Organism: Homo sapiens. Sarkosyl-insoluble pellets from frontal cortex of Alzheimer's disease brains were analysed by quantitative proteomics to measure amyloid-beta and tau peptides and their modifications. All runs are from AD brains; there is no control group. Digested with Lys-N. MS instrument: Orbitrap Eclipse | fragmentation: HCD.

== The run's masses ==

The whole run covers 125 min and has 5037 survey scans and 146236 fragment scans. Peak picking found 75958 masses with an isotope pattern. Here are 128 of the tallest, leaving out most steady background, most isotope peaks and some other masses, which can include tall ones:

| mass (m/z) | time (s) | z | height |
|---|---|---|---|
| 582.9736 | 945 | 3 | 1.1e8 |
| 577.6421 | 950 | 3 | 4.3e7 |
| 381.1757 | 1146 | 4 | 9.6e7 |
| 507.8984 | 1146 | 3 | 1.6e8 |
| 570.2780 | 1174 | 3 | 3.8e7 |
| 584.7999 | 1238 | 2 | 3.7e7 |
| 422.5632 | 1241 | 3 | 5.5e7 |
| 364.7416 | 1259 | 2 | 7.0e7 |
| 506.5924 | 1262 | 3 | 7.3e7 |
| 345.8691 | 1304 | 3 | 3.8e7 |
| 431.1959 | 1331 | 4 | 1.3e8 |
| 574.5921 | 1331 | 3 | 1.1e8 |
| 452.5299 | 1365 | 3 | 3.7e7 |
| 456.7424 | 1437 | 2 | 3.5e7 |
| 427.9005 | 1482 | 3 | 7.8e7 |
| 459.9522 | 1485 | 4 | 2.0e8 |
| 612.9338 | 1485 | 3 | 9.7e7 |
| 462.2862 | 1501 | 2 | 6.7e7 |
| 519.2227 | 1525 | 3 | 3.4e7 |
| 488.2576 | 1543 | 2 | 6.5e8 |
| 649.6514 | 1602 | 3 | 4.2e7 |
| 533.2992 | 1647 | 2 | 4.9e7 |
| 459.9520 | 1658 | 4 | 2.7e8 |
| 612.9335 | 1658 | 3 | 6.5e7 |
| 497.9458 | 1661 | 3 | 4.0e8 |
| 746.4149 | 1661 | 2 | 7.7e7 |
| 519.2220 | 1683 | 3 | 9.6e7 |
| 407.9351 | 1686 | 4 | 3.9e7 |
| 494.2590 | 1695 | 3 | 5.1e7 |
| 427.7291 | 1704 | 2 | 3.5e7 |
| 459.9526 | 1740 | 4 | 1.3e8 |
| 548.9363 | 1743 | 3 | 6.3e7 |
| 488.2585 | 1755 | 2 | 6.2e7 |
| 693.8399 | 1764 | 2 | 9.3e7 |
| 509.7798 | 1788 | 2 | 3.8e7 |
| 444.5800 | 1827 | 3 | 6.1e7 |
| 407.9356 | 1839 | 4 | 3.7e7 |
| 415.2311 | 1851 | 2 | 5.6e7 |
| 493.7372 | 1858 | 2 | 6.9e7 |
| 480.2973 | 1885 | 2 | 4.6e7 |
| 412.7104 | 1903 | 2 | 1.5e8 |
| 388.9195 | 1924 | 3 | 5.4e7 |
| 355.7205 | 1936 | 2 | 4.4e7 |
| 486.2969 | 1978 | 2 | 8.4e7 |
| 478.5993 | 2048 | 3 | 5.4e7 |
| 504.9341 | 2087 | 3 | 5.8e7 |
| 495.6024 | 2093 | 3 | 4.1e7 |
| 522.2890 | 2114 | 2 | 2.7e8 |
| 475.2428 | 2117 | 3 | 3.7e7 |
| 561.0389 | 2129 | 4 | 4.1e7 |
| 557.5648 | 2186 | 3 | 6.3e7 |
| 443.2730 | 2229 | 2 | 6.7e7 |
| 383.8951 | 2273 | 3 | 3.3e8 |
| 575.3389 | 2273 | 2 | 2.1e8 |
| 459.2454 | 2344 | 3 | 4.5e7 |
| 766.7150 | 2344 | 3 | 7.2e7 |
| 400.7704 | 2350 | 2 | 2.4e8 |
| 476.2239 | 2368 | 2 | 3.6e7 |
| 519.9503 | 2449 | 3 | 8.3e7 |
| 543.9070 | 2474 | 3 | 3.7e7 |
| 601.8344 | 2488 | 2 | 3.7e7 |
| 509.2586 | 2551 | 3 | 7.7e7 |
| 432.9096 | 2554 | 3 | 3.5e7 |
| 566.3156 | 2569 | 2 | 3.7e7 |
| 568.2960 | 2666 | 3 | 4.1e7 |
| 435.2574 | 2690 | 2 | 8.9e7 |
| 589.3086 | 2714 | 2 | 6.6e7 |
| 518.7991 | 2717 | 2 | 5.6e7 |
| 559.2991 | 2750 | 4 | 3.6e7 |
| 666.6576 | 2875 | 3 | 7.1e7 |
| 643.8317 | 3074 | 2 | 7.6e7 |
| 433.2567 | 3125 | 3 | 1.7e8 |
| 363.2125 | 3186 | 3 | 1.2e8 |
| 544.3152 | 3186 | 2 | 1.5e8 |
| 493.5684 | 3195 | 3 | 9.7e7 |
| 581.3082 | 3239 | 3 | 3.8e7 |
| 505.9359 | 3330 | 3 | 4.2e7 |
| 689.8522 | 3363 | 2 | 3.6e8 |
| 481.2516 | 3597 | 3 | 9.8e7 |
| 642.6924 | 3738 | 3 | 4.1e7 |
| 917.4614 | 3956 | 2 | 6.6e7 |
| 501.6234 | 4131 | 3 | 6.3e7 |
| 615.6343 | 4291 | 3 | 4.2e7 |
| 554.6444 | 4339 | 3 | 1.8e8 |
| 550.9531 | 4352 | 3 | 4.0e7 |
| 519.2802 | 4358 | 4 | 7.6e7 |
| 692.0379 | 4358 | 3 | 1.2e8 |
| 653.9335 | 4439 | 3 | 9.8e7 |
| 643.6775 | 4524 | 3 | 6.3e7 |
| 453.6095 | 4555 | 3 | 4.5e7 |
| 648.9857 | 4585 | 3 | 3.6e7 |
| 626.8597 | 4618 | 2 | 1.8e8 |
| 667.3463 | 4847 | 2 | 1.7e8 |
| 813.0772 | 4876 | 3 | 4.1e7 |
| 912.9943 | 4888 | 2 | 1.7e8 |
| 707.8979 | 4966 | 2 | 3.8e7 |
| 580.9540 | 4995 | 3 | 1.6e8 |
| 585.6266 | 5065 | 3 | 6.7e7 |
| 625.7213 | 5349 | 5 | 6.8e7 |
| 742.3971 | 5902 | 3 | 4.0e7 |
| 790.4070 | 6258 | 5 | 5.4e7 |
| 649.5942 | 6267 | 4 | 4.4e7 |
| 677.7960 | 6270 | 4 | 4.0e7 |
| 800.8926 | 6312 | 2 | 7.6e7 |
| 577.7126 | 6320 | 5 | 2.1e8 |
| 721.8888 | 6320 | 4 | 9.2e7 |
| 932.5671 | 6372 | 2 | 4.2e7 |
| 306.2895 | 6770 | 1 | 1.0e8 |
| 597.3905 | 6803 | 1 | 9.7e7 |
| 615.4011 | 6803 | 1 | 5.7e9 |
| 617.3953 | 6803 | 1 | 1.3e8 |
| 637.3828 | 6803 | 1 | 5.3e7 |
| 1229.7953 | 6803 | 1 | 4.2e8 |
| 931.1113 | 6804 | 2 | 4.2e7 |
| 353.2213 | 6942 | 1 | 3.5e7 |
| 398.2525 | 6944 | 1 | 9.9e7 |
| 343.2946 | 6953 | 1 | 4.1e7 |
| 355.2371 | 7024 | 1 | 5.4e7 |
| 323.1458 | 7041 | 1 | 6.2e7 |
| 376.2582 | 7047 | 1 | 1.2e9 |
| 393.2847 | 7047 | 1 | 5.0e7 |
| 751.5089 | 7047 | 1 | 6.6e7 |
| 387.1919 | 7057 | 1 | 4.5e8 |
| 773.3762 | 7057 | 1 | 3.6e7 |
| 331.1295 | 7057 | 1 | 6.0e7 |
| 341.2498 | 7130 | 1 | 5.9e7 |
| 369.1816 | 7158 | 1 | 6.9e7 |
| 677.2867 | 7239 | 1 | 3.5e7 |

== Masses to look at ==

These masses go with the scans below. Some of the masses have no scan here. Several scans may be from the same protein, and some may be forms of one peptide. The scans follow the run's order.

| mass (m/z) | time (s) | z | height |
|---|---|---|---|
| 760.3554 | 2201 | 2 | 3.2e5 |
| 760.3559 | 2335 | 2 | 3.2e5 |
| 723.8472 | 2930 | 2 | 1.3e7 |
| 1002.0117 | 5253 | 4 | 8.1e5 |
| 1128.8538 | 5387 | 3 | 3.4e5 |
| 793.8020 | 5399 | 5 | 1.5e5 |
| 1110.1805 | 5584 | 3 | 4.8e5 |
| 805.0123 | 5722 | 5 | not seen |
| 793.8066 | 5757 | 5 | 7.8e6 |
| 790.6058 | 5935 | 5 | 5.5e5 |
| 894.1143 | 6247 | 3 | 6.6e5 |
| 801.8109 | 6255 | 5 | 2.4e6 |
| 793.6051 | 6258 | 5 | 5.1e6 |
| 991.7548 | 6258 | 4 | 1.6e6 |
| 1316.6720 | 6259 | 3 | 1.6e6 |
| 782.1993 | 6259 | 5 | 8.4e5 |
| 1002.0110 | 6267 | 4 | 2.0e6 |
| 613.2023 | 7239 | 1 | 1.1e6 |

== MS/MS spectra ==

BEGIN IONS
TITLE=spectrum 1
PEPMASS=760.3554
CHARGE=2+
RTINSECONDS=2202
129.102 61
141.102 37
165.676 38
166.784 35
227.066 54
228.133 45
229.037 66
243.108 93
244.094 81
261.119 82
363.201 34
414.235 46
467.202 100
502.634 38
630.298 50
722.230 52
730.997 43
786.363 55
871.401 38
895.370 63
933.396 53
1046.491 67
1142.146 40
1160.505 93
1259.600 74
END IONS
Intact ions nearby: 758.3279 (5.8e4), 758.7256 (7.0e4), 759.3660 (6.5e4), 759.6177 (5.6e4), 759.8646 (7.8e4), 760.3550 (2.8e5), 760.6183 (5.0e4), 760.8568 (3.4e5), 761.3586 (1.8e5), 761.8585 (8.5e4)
Leading candidate: KE[Carbamidomethyl]VDEQM[Oxidation]LNVQN - 45%; else KEVD[Carbamidomethyl]EQM[Oxidation]LNVQN - 10%; else KEVDE[Carbamidomethyl]QM[Oxidation]LNVQN - 10%
Localization is not certain.
Labelled peaks (best match):
261.12 → y2
414.24 → b3
786.36 → b6
933.40 → b7
467.20 → b7²⁺
1046.49 → b8
1259.60 → b10
630.30 → b10²⁺
243.11 → y2-H2O
244.09 → y2-NH3
228.13 → internal LN

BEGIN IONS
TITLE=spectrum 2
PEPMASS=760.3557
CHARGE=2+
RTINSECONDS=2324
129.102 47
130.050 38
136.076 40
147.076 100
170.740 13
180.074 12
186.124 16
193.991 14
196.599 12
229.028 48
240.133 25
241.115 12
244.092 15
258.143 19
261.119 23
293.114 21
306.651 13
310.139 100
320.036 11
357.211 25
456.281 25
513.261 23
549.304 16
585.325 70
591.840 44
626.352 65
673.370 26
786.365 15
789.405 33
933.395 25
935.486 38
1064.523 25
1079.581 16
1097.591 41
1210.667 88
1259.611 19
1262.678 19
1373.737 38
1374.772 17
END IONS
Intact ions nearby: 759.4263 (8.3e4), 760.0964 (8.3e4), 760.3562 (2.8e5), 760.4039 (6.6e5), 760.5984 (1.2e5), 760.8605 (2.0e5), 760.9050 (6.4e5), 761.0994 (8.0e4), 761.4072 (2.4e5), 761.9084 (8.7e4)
Leading candidate: KEVD[Carbamidomethyl]EQM[Oxidation]LNVQN - 20%; else KEVDE[Carbamidomethyl]QM[Oxidation]LNVQN - 20%
Localization is not certain.
Labelled peaks (best match):
261.12 → y2
258.14 → b2
357.21 → b3
786.37 → b6
933.40 → b7
1259.61 → b10
244.09 → y2-NH3
240.13 → b2-H2O
241.12 → b2-NH3

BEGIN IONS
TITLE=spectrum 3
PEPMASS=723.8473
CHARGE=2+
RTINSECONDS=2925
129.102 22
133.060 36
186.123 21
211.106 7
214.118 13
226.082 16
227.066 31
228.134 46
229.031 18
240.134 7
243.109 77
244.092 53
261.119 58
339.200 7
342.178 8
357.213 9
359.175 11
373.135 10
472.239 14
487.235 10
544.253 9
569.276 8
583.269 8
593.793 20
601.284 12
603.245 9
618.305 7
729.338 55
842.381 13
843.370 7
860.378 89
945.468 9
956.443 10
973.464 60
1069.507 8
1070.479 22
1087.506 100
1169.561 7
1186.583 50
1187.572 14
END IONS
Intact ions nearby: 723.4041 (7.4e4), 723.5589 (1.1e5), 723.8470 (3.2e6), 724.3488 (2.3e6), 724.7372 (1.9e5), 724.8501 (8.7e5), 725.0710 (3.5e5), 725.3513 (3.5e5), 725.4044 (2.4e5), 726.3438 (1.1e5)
Leading candidate: KEVDEQMLNVQN - 99%
Labelled peaks:
133.06 → y1
261.12 → y2
357.21 → b3
472.24 → b4
601.28 → b5
729.34 → b6
860.38 → b7
973.46 → b8
487.24 → b8²⁺
1087.51 → b9
544.25 → b9²⁺
1186.58 → b10
593.79 → b10²⁺
243.11 → y2-H2O
244.09 → y2-NH3
342.18 → y3-H2O
240.13 → b2-H2O
339.20 → b3-H2O
583.27 → b5-H2O
842.38 → b7-H2O
956.44 → b8-NH3
1069.51 → b9-H2O
1070.48 → b9-NH3
1169.56 → b10-NH3
945.47 → a8
186.12 → internal NV-CO
214.12 → internal NV
228.13 → internal LN
359.18 → internal MLN
373.14 → internal DEQ

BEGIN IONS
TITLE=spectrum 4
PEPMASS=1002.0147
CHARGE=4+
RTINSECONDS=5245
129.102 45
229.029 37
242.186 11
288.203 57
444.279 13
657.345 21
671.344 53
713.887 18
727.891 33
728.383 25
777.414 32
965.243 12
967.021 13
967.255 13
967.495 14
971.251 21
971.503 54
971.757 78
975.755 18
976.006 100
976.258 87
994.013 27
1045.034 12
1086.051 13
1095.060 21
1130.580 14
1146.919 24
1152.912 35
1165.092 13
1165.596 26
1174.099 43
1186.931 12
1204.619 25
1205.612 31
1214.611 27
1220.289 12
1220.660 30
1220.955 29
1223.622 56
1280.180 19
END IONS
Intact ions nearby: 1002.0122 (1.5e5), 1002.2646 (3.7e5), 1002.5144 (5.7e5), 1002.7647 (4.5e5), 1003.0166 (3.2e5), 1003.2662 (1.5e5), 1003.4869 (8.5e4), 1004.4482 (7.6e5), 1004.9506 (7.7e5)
Leading candidate: KLTTPTYGDLNHLVSATMSGVTTC[Carbamidomethyl]LRFPGQLNAD[Carbamidomethyl]LR - 25%; else KLTTPTYGDLNHLVSATM[Carbamidomethyl]SGVTTC[Carbamidomethyl]LRFPGQLNADLR - 15%
Localization is not certain.
Labelled peaks (best match):
288.20 → y2
242.19 → b2
444.28 → b4
1204.62 → b11
671.34 → b12²⁺
727.89 → b13²⁺
777.41 → b14²⁺
1205.61 → b11 iso1

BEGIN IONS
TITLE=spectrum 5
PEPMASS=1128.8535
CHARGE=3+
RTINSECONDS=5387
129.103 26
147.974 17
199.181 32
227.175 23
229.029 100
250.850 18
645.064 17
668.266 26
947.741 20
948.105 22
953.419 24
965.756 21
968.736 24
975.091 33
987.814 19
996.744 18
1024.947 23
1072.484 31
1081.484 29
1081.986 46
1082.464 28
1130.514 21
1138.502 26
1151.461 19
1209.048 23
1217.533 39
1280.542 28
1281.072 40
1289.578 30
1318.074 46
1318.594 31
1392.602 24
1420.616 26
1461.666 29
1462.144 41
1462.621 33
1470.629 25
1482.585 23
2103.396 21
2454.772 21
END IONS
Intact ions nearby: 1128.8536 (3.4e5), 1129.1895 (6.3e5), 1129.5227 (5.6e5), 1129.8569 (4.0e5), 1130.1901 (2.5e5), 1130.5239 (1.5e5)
Leading candidate: KEAESC[Carbamidomethyl]D[Carbamidomethyl]C[Carbamidomethyl]LQGFQLTHSLGGGTGSGM[Oxidation]GTLLIS - 10%; else KE[Carbamidomethyl]AESC[Carbamidomethyl]DC[Carbamidomethyl]LQGFQLTHSLGGGTGSGM[Oxidation]GTLLIS - 5%; else KE[Carbamidomethyl]AESC[Carbamidomethyl]DC[Carbamidomethyl]LQGFQLTHSLGGGTGSGM[Oxidation]GTLLLS - 5%; else KEAE[Carbamidomethyl]SC[Carbamidomethyl]DC[Carbamidomethyl]LQGFQLTHSLGGGTGSGM[Oxidation]GTLLIS - 5%
Labelled peaks (best match):
668.27 → b11²⁺
1482.59 → b12
1024.95 → b17²⁺
1081.48 → b18²⁺
1138.50 → b20²⁺
1217.53 → b22²⁺
1289.58 → b24²⁺
1318.07 → b25²⁺
1470.63 → b28²⁺
1072.48 → b18-H2O²⁺
1280.54 → b24-H2O²⁺
1081.99 → b18²⁺ iso1

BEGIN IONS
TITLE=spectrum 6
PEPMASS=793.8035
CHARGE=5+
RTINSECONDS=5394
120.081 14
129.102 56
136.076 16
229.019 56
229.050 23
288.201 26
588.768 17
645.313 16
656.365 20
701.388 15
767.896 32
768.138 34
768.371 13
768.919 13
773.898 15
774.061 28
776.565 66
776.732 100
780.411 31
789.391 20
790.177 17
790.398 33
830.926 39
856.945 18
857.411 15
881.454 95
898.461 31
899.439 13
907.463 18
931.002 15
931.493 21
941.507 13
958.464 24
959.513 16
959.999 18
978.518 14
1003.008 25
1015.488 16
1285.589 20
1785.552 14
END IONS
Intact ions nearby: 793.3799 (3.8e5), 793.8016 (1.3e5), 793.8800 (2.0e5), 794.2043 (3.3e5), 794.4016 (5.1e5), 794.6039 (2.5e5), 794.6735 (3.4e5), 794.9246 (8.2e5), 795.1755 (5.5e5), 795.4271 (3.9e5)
Leading candidate: KLTTPTYGDLN[Deamidated]HLVSATM[Oxidation]SGVTTC[Carbamidomethyl]LRFPGQLNADLR - 70%
Labelled peaks:
288.20 → y2
701.39 → y6
780.41 → y13²⁺
830.93 → y14²⁺
881.45 → y15²⁺
931.00 → y16²⁺
959.51 → y17²⁺
1003.01 → y18²⁺
856.95 → b16²⁺
907.46 → b17²⁺
768.92 → b14-H2O²⁺
898.46 → b17-H2O²⁺
1015.49 → b19-H2O²⁺
790.40 → precursor-NH3⁵⁺
120.08 → immonium F
136.08 → immonium Y

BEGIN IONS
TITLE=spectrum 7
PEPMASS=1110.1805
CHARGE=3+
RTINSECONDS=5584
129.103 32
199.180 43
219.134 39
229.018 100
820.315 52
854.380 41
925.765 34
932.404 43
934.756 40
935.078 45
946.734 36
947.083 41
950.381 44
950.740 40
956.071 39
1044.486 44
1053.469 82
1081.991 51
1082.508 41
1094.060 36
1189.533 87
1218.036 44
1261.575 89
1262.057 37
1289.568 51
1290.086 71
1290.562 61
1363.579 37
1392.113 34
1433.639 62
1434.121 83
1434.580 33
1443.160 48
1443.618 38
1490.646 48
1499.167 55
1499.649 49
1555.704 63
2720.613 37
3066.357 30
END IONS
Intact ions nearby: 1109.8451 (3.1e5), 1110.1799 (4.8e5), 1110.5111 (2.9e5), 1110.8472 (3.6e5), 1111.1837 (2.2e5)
Leading candidate: KEAESC[Carbamidomethyl]DC[Carbamidomethyl]LQ[Deamidated]GFQLTHSLGGGTGSGM[Oxidation]GTLLIS - 30%; else KEAESC[Carbamidomethyl]DC[Carbamidomethyl]LQ[Deamidated]GFQLTHSLGGGTGSGM[Oxidation]GTLLLS - 30%; else KEAESC[Carbamidomethyl]DC[Carbamidomethyl]LQGFQ[Deamidated]LTHSLGGGTGSGM[Oxidation]GTLLIS - 25%
Labelled peaks (best match):
219.13 → y2
820.32 → b7
1053.47 → b18²⁺
1081.99 → b19²⁺
1189.53 → b22²⁺
1218.04 → b23²⁺
1290.09 → b25²⁺
1363.58 → b26²⁺
1392.11 → b27²⁺
1499.17 → b29²⁺
1555.70 → b30²⁺
1434.12 → b28-NH3²⁺
1490.65 → b29-NH3²⁺

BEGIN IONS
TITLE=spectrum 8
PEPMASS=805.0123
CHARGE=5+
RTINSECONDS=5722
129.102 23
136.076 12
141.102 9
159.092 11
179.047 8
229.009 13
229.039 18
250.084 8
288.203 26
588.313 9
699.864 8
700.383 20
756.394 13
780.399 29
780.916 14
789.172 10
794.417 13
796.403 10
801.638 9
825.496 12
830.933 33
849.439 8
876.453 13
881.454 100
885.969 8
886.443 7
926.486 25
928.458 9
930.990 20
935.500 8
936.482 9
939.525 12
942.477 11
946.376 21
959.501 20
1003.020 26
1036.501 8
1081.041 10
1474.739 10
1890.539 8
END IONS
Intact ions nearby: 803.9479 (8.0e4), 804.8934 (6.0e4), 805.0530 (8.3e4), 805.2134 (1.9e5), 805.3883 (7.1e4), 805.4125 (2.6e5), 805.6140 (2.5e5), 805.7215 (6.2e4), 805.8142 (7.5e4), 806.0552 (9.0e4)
Leading candidate: KLTTPTYGDLNH[Carbamidomethyl]LVSATM[Oxidation]SGVTTC[Carbamidomethyl]LRFPGQLNADLR - 20%; else KLTTPTYGD[Carbamidomethyl]LNHLVSATM[Oxidation]SGVTTC[Carbamidomethyl]LRFPGQLNADLR - 10%
Localization is not certain.
Labelled peaks (best match):
288.20 → y2
588.31 → y5
700.38 → y12²⁺
780.40 → y13²⁺
830.93 → y14²⁺
881.45 → y15²⁺
930.99 → y16²⁺
959.50 → y17²⁺
1003.02 → y18²⁺
699.86 → b12²⁺
756.39 → b13²⁺
849.44 → b15²⁺
935.50 → b17²⁺
1081.04 → b20²⁺
876.45 → b16-NH3²⁺
926.49 → b17-H2O²⁺
136.08 → immonium Y

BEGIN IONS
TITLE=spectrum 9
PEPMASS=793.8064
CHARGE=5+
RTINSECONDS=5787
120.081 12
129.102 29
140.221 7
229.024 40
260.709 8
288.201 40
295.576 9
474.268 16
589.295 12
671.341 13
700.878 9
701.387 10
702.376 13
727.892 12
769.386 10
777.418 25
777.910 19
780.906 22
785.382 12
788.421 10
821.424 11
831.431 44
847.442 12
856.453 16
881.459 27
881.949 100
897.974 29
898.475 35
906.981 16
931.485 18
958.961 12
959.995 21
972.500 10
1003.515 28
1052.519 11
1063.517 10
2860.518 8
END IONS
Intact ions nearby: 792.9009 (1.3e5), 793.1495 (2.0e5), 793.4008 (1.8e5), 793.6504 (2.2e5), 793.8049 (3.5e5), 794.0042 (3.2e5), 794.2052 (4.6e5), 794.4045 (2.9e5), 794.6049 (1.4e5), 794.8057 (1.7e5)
Leading candidate: KLTTPTYGDLNHLVSATM[Oxidation]SGVTTC[Carbamidomethyl]LRFPGQLN[Deamidated]ADLR - 90%
Labelled peaks:
288.20 → y2
474.27 → y4
589.30 → y5
702.38 → y6
700.88 → y12²⁺
780.91 → y13²⁺
831.43 → y14²⁺
881.95 → y15²⁺
931.49 → y16²⁺
960.00 → y17²⁺
1003.52 → y18²⁺
671.34 → b12²⁺
727.89 → b13²⁺
777.42 → b14²⁺
856.45 → b16²⁺
906.98 → b17²⁺
1052.52 → b20²⁺
788.42 → b7-NH3
847.44 → b16-H2O²⁺
897.97 → b17-H2O²⁺
898.48 → b17-NH3²⁺
120.08 → immonium F

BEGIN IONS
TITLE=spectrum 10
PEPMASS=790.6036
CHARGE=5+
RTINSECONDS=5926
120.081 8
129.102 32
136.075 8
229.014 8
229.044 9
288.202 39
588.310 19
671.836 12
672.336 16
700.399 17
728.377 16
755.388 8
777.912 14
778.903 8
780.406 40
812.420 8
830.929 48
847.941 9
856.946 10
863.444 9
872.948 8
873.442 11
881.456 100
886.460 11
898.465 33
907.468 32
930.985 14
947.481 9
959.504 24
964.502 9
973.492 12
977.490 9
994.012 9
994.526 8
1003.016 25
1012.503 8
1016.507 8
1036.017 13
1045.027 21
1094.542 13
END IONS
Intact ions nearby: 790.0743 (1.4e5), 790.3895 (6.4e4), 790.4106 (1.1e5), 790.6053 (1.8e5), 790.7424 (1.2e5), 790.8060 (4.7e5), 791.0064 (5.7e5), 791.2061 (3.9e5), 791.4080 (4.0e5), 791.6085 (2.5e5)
Leading candidate: KLTTPTYGDLN[Deamidated]HLVSATMSGVTTC[Carbamidomethyl]LRFPGQLNADLR - 80%
Labelled peaks:
288.20 → y2
588.31 → y5
886.46 → y8
700.40 → y12²⁺
780.41 → y13²⁺
830.93 → y14²⁺
881.46 → y15²⁺
930.99 → y16²⁺
959.50 → y17²⁺
1003.02 → y18²⁺
977.49 → b9
671.84 → b12²⁺
728.38 → b13²⁺
777.91 → b14²⁺
856.95 → b16²⁺
907.47 → b17²⁺
1016.51 → b19²⁺
1045.03 → b20²⁺
1094.54 → b21²⁺
812.42 → y7-NH3
872.95 → y15-NH3²⁺
994.01 → y18-H2O²⁺
847.94 → b16-H2O²⁺
898.47 → b17-H2O²⁺
1036.02 → b20-H2O²⁺
120.08 → immonium F
136.08 → immonium Y
672.34 → b12²⁺ iso1

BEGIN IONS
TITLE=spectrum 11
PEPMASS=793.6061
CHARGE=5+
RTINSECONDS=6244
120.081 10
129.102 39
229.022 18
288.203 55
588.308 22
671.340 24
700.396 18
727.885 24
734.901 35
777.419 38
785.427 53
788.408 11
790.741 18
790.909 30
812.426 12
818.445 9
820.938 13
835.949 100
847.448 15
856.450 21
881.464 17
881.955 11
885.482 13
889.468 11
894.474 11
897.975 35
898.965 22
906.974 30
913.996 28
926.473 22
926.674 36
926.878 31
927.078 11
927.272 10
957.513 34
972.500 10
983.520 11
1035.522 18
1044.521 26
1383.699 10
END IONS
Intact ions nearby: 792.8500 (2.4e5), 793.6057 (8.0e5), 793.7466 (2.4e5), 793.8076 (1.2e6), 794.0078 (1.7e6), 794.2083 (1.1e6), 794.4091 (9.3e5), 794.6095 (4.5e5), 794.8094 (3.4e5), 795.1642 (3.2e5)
Compared with scan 9, this peptide measures about 1.00 Da lighter. The peaks in common include scan 9's b12²⁺, b13²⁺, b14²⁺, b16²⁺, b17²⁺ and y2. Moved by the same mass, divided by the ion's charge: that scan's y5 to 588.31, y15²⁺ to 881.46.
Leading candidate: KLTTPTYGDLNHLVSATM[Oxidation]SGVTTC[Carbamidomethyl]LRFPGQLNADLR - 90%
Labelled peaks:
288.20 → y2
588.31 → y5
983.52 → y9
700.40 → y12²⁺
881.46 → y15²⁺
671.34 → b12²⁺
727.89 → b13²⁺
777.42 → b14²⁺
820.94 → b15²⁺
856.45 → b16²⁺
906.97 → b17²⁺
812.43 → y7-NH3
788.41 → b7-NH3
847.45 → b16-H2O²⁺
897.98 → b17-H2O²⁺
120.08 → immonium F

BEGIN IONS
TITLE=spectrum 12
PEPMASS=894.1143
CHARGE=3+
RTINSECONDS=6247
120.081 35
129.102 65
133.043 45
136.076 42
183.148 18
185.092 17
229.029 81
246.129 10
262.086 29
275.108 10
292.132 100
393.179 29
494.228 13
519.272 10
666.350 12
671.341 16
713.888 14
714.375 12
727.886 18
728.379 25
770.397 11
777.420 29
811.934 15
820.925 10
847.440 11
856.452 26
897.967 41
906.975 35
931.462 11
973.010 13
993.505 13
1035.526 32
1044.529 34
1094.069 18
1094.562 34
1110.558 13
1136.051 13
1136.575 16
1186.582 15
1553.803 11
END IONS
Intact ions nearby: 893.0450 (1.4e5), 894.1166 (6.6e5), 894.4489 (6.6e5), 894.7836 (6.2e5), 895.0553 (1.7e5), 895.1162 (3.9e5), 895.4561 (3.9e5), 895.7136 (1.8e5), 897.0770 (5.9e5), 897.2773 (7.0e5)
Compared with scan 11, the neutral mass is about 1283.67 Da lighter. Recurring here: scan 11's b12²⁺, b13²⁺, b14²⁺, b15²⁺, b16²⁺ and b17²⁺.
Leading candidate: KLTTPTYGDLNHLVSATMSGVTTC[Carbamidomethyl]L - 90%
Labelled peaks:
292.13 → y2
393.18 → y3
494.23 → y4
671.34 → b12²⁺
727.89 → b13²⁺
1553.80 → b14
777.42 → b14²⁺
820.93 → b15²⁺
856.45 → b16²⁺
906.98 → b17²⁺
1044.53 → b20²⁺
1094.07 → b21²⁺
811.93 → b15-H2O²⁺
847.44 → b16-H2O²⁺
897.97 → b17-H2O²⁺
1035.53 → b20-H2O²⁺
1136.05 → b22-NH3²⁺
1186.58 → b23-NH3²⁺
262.09 → internal TC[Carbamidomethyl]
133.04 → immonium C(cam)
136.08 → immonium Y
1094.56 → b21²⁺ iso1

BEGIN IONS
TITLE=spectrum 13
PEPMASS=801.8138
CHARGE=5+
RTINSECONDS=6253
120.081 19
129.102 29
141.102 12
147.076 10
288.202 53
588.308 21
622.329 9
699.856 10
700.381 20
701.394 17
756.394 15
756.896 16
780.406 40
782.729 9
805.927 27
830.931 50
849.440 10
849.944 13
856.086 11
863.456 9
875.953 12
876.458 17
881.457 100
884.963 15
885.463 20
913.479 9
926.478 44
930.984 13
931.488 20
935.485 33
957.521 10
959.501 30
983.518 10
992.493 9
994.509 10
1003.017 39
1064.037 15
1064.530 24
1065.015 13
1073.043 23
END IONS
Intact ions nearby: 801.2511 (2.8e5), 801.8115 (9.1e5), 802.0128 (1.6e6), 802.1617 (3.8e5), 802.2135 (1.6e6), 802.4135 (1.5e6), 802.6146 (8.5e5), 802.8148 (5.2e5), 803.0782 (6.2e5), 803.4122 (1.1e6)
Leading candidate: KLTTPTYGDLNH[Carbamidomethyl]LVSATMSGVTTC[Carbamidomethyl]LRFPGQLNADLR - 20%; else KLTTPTYGD[Carbamidomethyl]LNHLVSATMSGVTTC[Carbamidomethyl]LRFPGQLNADLR - 10%
Localization is not certain.
Labelled peaks (best match):
288.20 → y2
588.31 → y5
701.39 → y6
983.52 → y9
780.41 → y13²⁺
830.93 → y14²⁺
881.46 → y15²⁺
930.98 → y16²⁺
959.50 → y17²⁺
1003.02 → y18²⁺
699.86 → b12²⁺
756.39 → b13²⁺
805.93 → b14²⁺
849.44 → b15²⁺
884.96 → b16²⁺
935.49 → b17²⁺
1073.04 → b20²⁺
994.51 → y18-NH3²⁺
875.95 → b16-H2O²⁺
876.46 → b16-NH3²⁺
926.48 → b17-H2O²⁺
992.49 → b18-NH3²⁺
1064.04 → b20-H2O²⁺
1064.53 → b20-NH3²⁺
120.08 → immonium F
756.90 → b13²⁺ iso1
849.94 → b15²⁺ iso1
885.46 → b16²⁺ iso1
931.49 → y16²⁺ iso1

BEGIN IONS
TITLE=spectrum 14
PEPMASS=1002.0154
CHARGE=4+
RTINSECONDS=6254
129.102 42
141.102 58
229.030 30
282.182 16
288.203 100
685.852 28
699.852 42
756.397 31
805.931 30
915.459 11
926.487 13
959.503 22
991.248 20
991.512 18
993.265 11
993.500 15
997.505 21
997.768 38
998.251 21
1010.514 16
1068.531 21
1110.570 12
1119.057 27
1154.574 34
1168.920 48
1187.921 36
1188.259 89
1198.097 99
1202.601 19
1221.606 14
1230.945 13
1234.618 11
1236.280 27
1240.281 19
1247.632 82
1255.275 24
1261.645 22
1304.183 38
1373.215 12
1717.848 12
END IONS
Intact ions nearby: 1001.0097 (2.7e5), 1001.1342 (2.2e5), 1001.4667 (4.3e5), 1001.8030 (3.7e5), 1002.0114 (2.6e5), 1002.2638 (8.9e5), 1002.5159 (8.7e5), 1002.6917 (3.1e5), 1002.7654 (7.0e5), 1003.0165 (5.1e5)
Leading candidate: no peptide assigned

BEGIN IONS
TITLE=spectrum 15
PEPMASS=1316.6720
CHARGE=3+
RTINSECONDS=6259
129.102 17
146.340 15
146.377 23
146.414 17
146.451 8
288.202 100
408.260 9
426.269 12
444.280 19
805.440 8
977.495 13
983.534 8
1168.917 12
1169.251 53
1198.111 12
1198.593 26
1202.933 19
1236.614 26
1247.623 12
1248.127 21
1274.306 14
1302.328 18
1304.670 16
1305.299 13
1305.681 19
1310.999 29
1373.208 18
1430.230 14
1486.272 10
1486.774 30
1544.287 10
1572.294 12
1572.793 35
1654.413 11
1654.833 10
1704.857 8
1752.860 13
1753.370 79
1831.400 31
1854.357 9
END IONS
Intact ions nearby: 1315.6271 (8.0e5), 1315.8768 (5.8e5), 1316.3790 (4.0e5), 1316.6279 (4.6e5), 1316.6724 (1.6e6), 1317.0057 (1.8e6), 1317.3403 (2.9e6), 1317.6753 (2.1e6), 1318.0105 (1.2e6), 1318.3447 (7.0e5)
Leading candidate: KLTTPTYGDLNHLVSATMSGVTTC[Carbamidomethyl]LRFPGQLNADLR - 60%
Labelled peaks:
288.20 → y2
983.53 → y9
1198.11 → y22²⁺
1247.62 → y23²⁺
1486.27 → y27²⁺
1572.29 → y29²⁺
1752.86 → y32²⁺
444.28 → b4
805.44 → b7
977.50 → b9
426.27 → b4-H2O
1311.00 → precursor-NH3³⁺
1248.13 → y23²⁺ iso1
1486.77 → y27²⁺ iso1
1572.79 → y29²⁺ iso1

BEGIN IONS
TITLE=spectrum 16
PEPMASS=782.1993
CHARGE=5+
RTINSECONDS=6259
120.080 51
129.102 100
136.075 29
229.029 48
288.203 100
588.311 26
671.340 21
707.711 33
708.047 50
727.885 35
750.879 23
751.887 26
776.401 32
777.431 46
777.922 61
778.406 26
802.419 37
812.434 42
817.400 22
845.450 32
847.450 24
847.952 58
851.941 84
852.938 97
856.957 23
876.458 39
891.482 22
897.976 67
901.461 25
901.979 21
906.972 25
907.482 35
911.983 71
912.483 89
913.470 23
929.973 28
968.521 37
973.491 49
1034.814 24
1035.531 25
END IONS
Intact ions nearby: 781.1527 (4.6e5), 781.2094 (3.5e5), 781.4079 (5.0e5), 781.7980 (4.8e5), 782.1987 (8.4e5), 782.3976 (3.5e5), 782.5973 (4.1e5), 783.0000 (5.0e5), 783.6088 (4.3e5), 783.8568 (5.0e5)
Compared with scan 11, the neutral mass is about 57.03 Da lighter. Recurring here: that scan's b12²⁺, b13²⁺, b14²⁺, b17²⁺, y2 and y5. Moved by the same mass, divided by the ion's charge: that scan's y15²⁺ to 852.94.
Leading candidate: KLTTPTYGDLNHLVSATM[Oxidation]SGVTTCLRFPGQLNADLR - 90%
Labelled peaks:
288.20 → y2
588.31 → y5
751.89 → y13²⁺
802.42 → y14²⁺
852.94 → y15²⁺
671.34 → b12²⁺
727.89 → b13²⁺
777.43 → b14²⁺
906.97 → b17²⁺
812.43 → y7-NH3
845.45 → b8-NH3
847.45 → b16-H2O²⁺
847.95 → b16-NH3²⁺
897.98 → b17-H2O²⁺
120.08 → immonium F
136.08 → immonium Y

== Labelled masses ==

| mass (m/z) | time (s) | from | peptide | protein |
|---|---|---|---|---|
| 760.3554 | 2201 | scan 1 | KE[Carbamidomethyl]VDEQM[Oxidation]LNVQN (only a guess) | TUBB4B (or a close relative), if the peptide is right |
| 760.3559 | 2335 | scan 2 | KEVD[Carbamidomethyl]EQM[Oxidation]LNVQN (only a guess) | TUBB4B (or a close relative), if the peptide is right |
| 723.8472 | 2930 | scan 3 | KEVDEQMLNVQN | TUBB4B (or a close relative) |
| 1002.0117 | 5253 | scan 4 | KLTTPTYGDLNHLVSATMSGVTTC[Carbamidomethyl]LRFPGQLNAD[Carbamidomethyl]LR (only a guess) | TUBB4B (or a close relative), if the peptide is right |
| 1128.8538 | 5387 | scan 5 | KEAESC[Carbamidomethyl]D[Carbamidomethyl]C[Carbamidomethyl]LQGFQLTHSLGGGTGSGM[Oxidation]GTLLIS (only a guess) | TUBB4B (or a close relative), if the peptide is right |
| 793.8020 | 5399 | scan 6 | KLTTPTYGDLN[Deamidated]HLVSATM[Oxidation]SGVTTC[Carbamidomethyl]LRFPGQLNADLR (uncertain) | TUBB4B (or a close relative), if the peptide is right |
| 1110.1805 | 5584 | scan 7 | KEAESC[Carbamidomethyl]DC[Carbamidomethyl]LQ[Deamidated]GFQLTHSLGGGTGSGM[Oxidation]GTLLIS (site uncertain) | TUBB4B (or a close relative) |
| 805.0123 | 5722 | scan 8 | KLTTPTYGDLNH[Carbamidomethyl]LVSATM[Oxidation]SGVTTC[Carbamidomethyl]LRFPGQLNADLR (only a guess) | TUBB4B (or a close relative), if the peptide is right |
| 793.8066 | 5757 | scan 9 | KLTTPTYGDLNHLVSATM[Oxidation]SGVTTC[Carbamidomethyl]LRFPGQLN[Deamidated]ADLR | TUBB4B (or a close relative) |
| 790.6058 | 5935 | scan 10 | KLTTPTYGDLN[Deamidated]HLVSATMSGVTTC[Carbamidomethyl]LRFPGQLNADLR (uncertain) | TUBB4B (or a close relative), if the peptide is right |
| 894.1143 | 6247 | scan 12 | KLTTPTYGDLNHLVSATMSGVTTC[Carbamidomethyl]L | TUBB4B (or a close relative) |
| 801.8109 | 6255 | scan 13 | KLTTPTYGDLNH[Carbamidomethyl]LVSATMSGVTTC[Carbamidomethyl]LRFPGQLNADLR (only a guess) | TUBB4B (or a close relative), if the peptide is right |
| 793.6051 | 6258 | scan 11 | KLTTPTYGDLNHLVSATM[Oxidation]SGVTTC[Carbamidomethyl]LRFPGQLNADLR | TUBB4B (or a close relative) |
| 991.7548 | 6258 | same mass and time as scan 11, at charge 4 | KLTTPTYGDLNHLVSATM[Oxidation]SGVTTC[Carbamidomethyl]LRFPGQLNADLR | TUBB4B (or a close relative) |
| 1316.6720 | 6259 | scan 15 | KLTTPTYGDLNHLVSATMSGVTTC[Carbamidomethyl]LRFPGQLNADLR (uncertain) | TUBB4B (or a close relative), if the peptide is right |
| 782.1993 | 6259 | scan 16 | KLTTPTYGDLNHLVSATM[Oxidation]SGVTTCLRFPGQLNADLR | TUBB4B (or a close relative) |
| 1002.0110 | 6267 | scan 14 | not assigned | - |
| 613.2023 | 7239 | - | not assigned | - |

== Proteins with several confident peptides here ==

- Scans 3, 7, 9, 11, 12 and 16: 4 peptides of Tubulin beta-4B chain (TUBB4B, P68371). These scans cover residues 122-153, 216-251 and 324-335 of its 445 residues. Each could also come from a close relative. Scans 1, 2, 4, 5, 6, 8, 10, 13 and 15 may belong here too.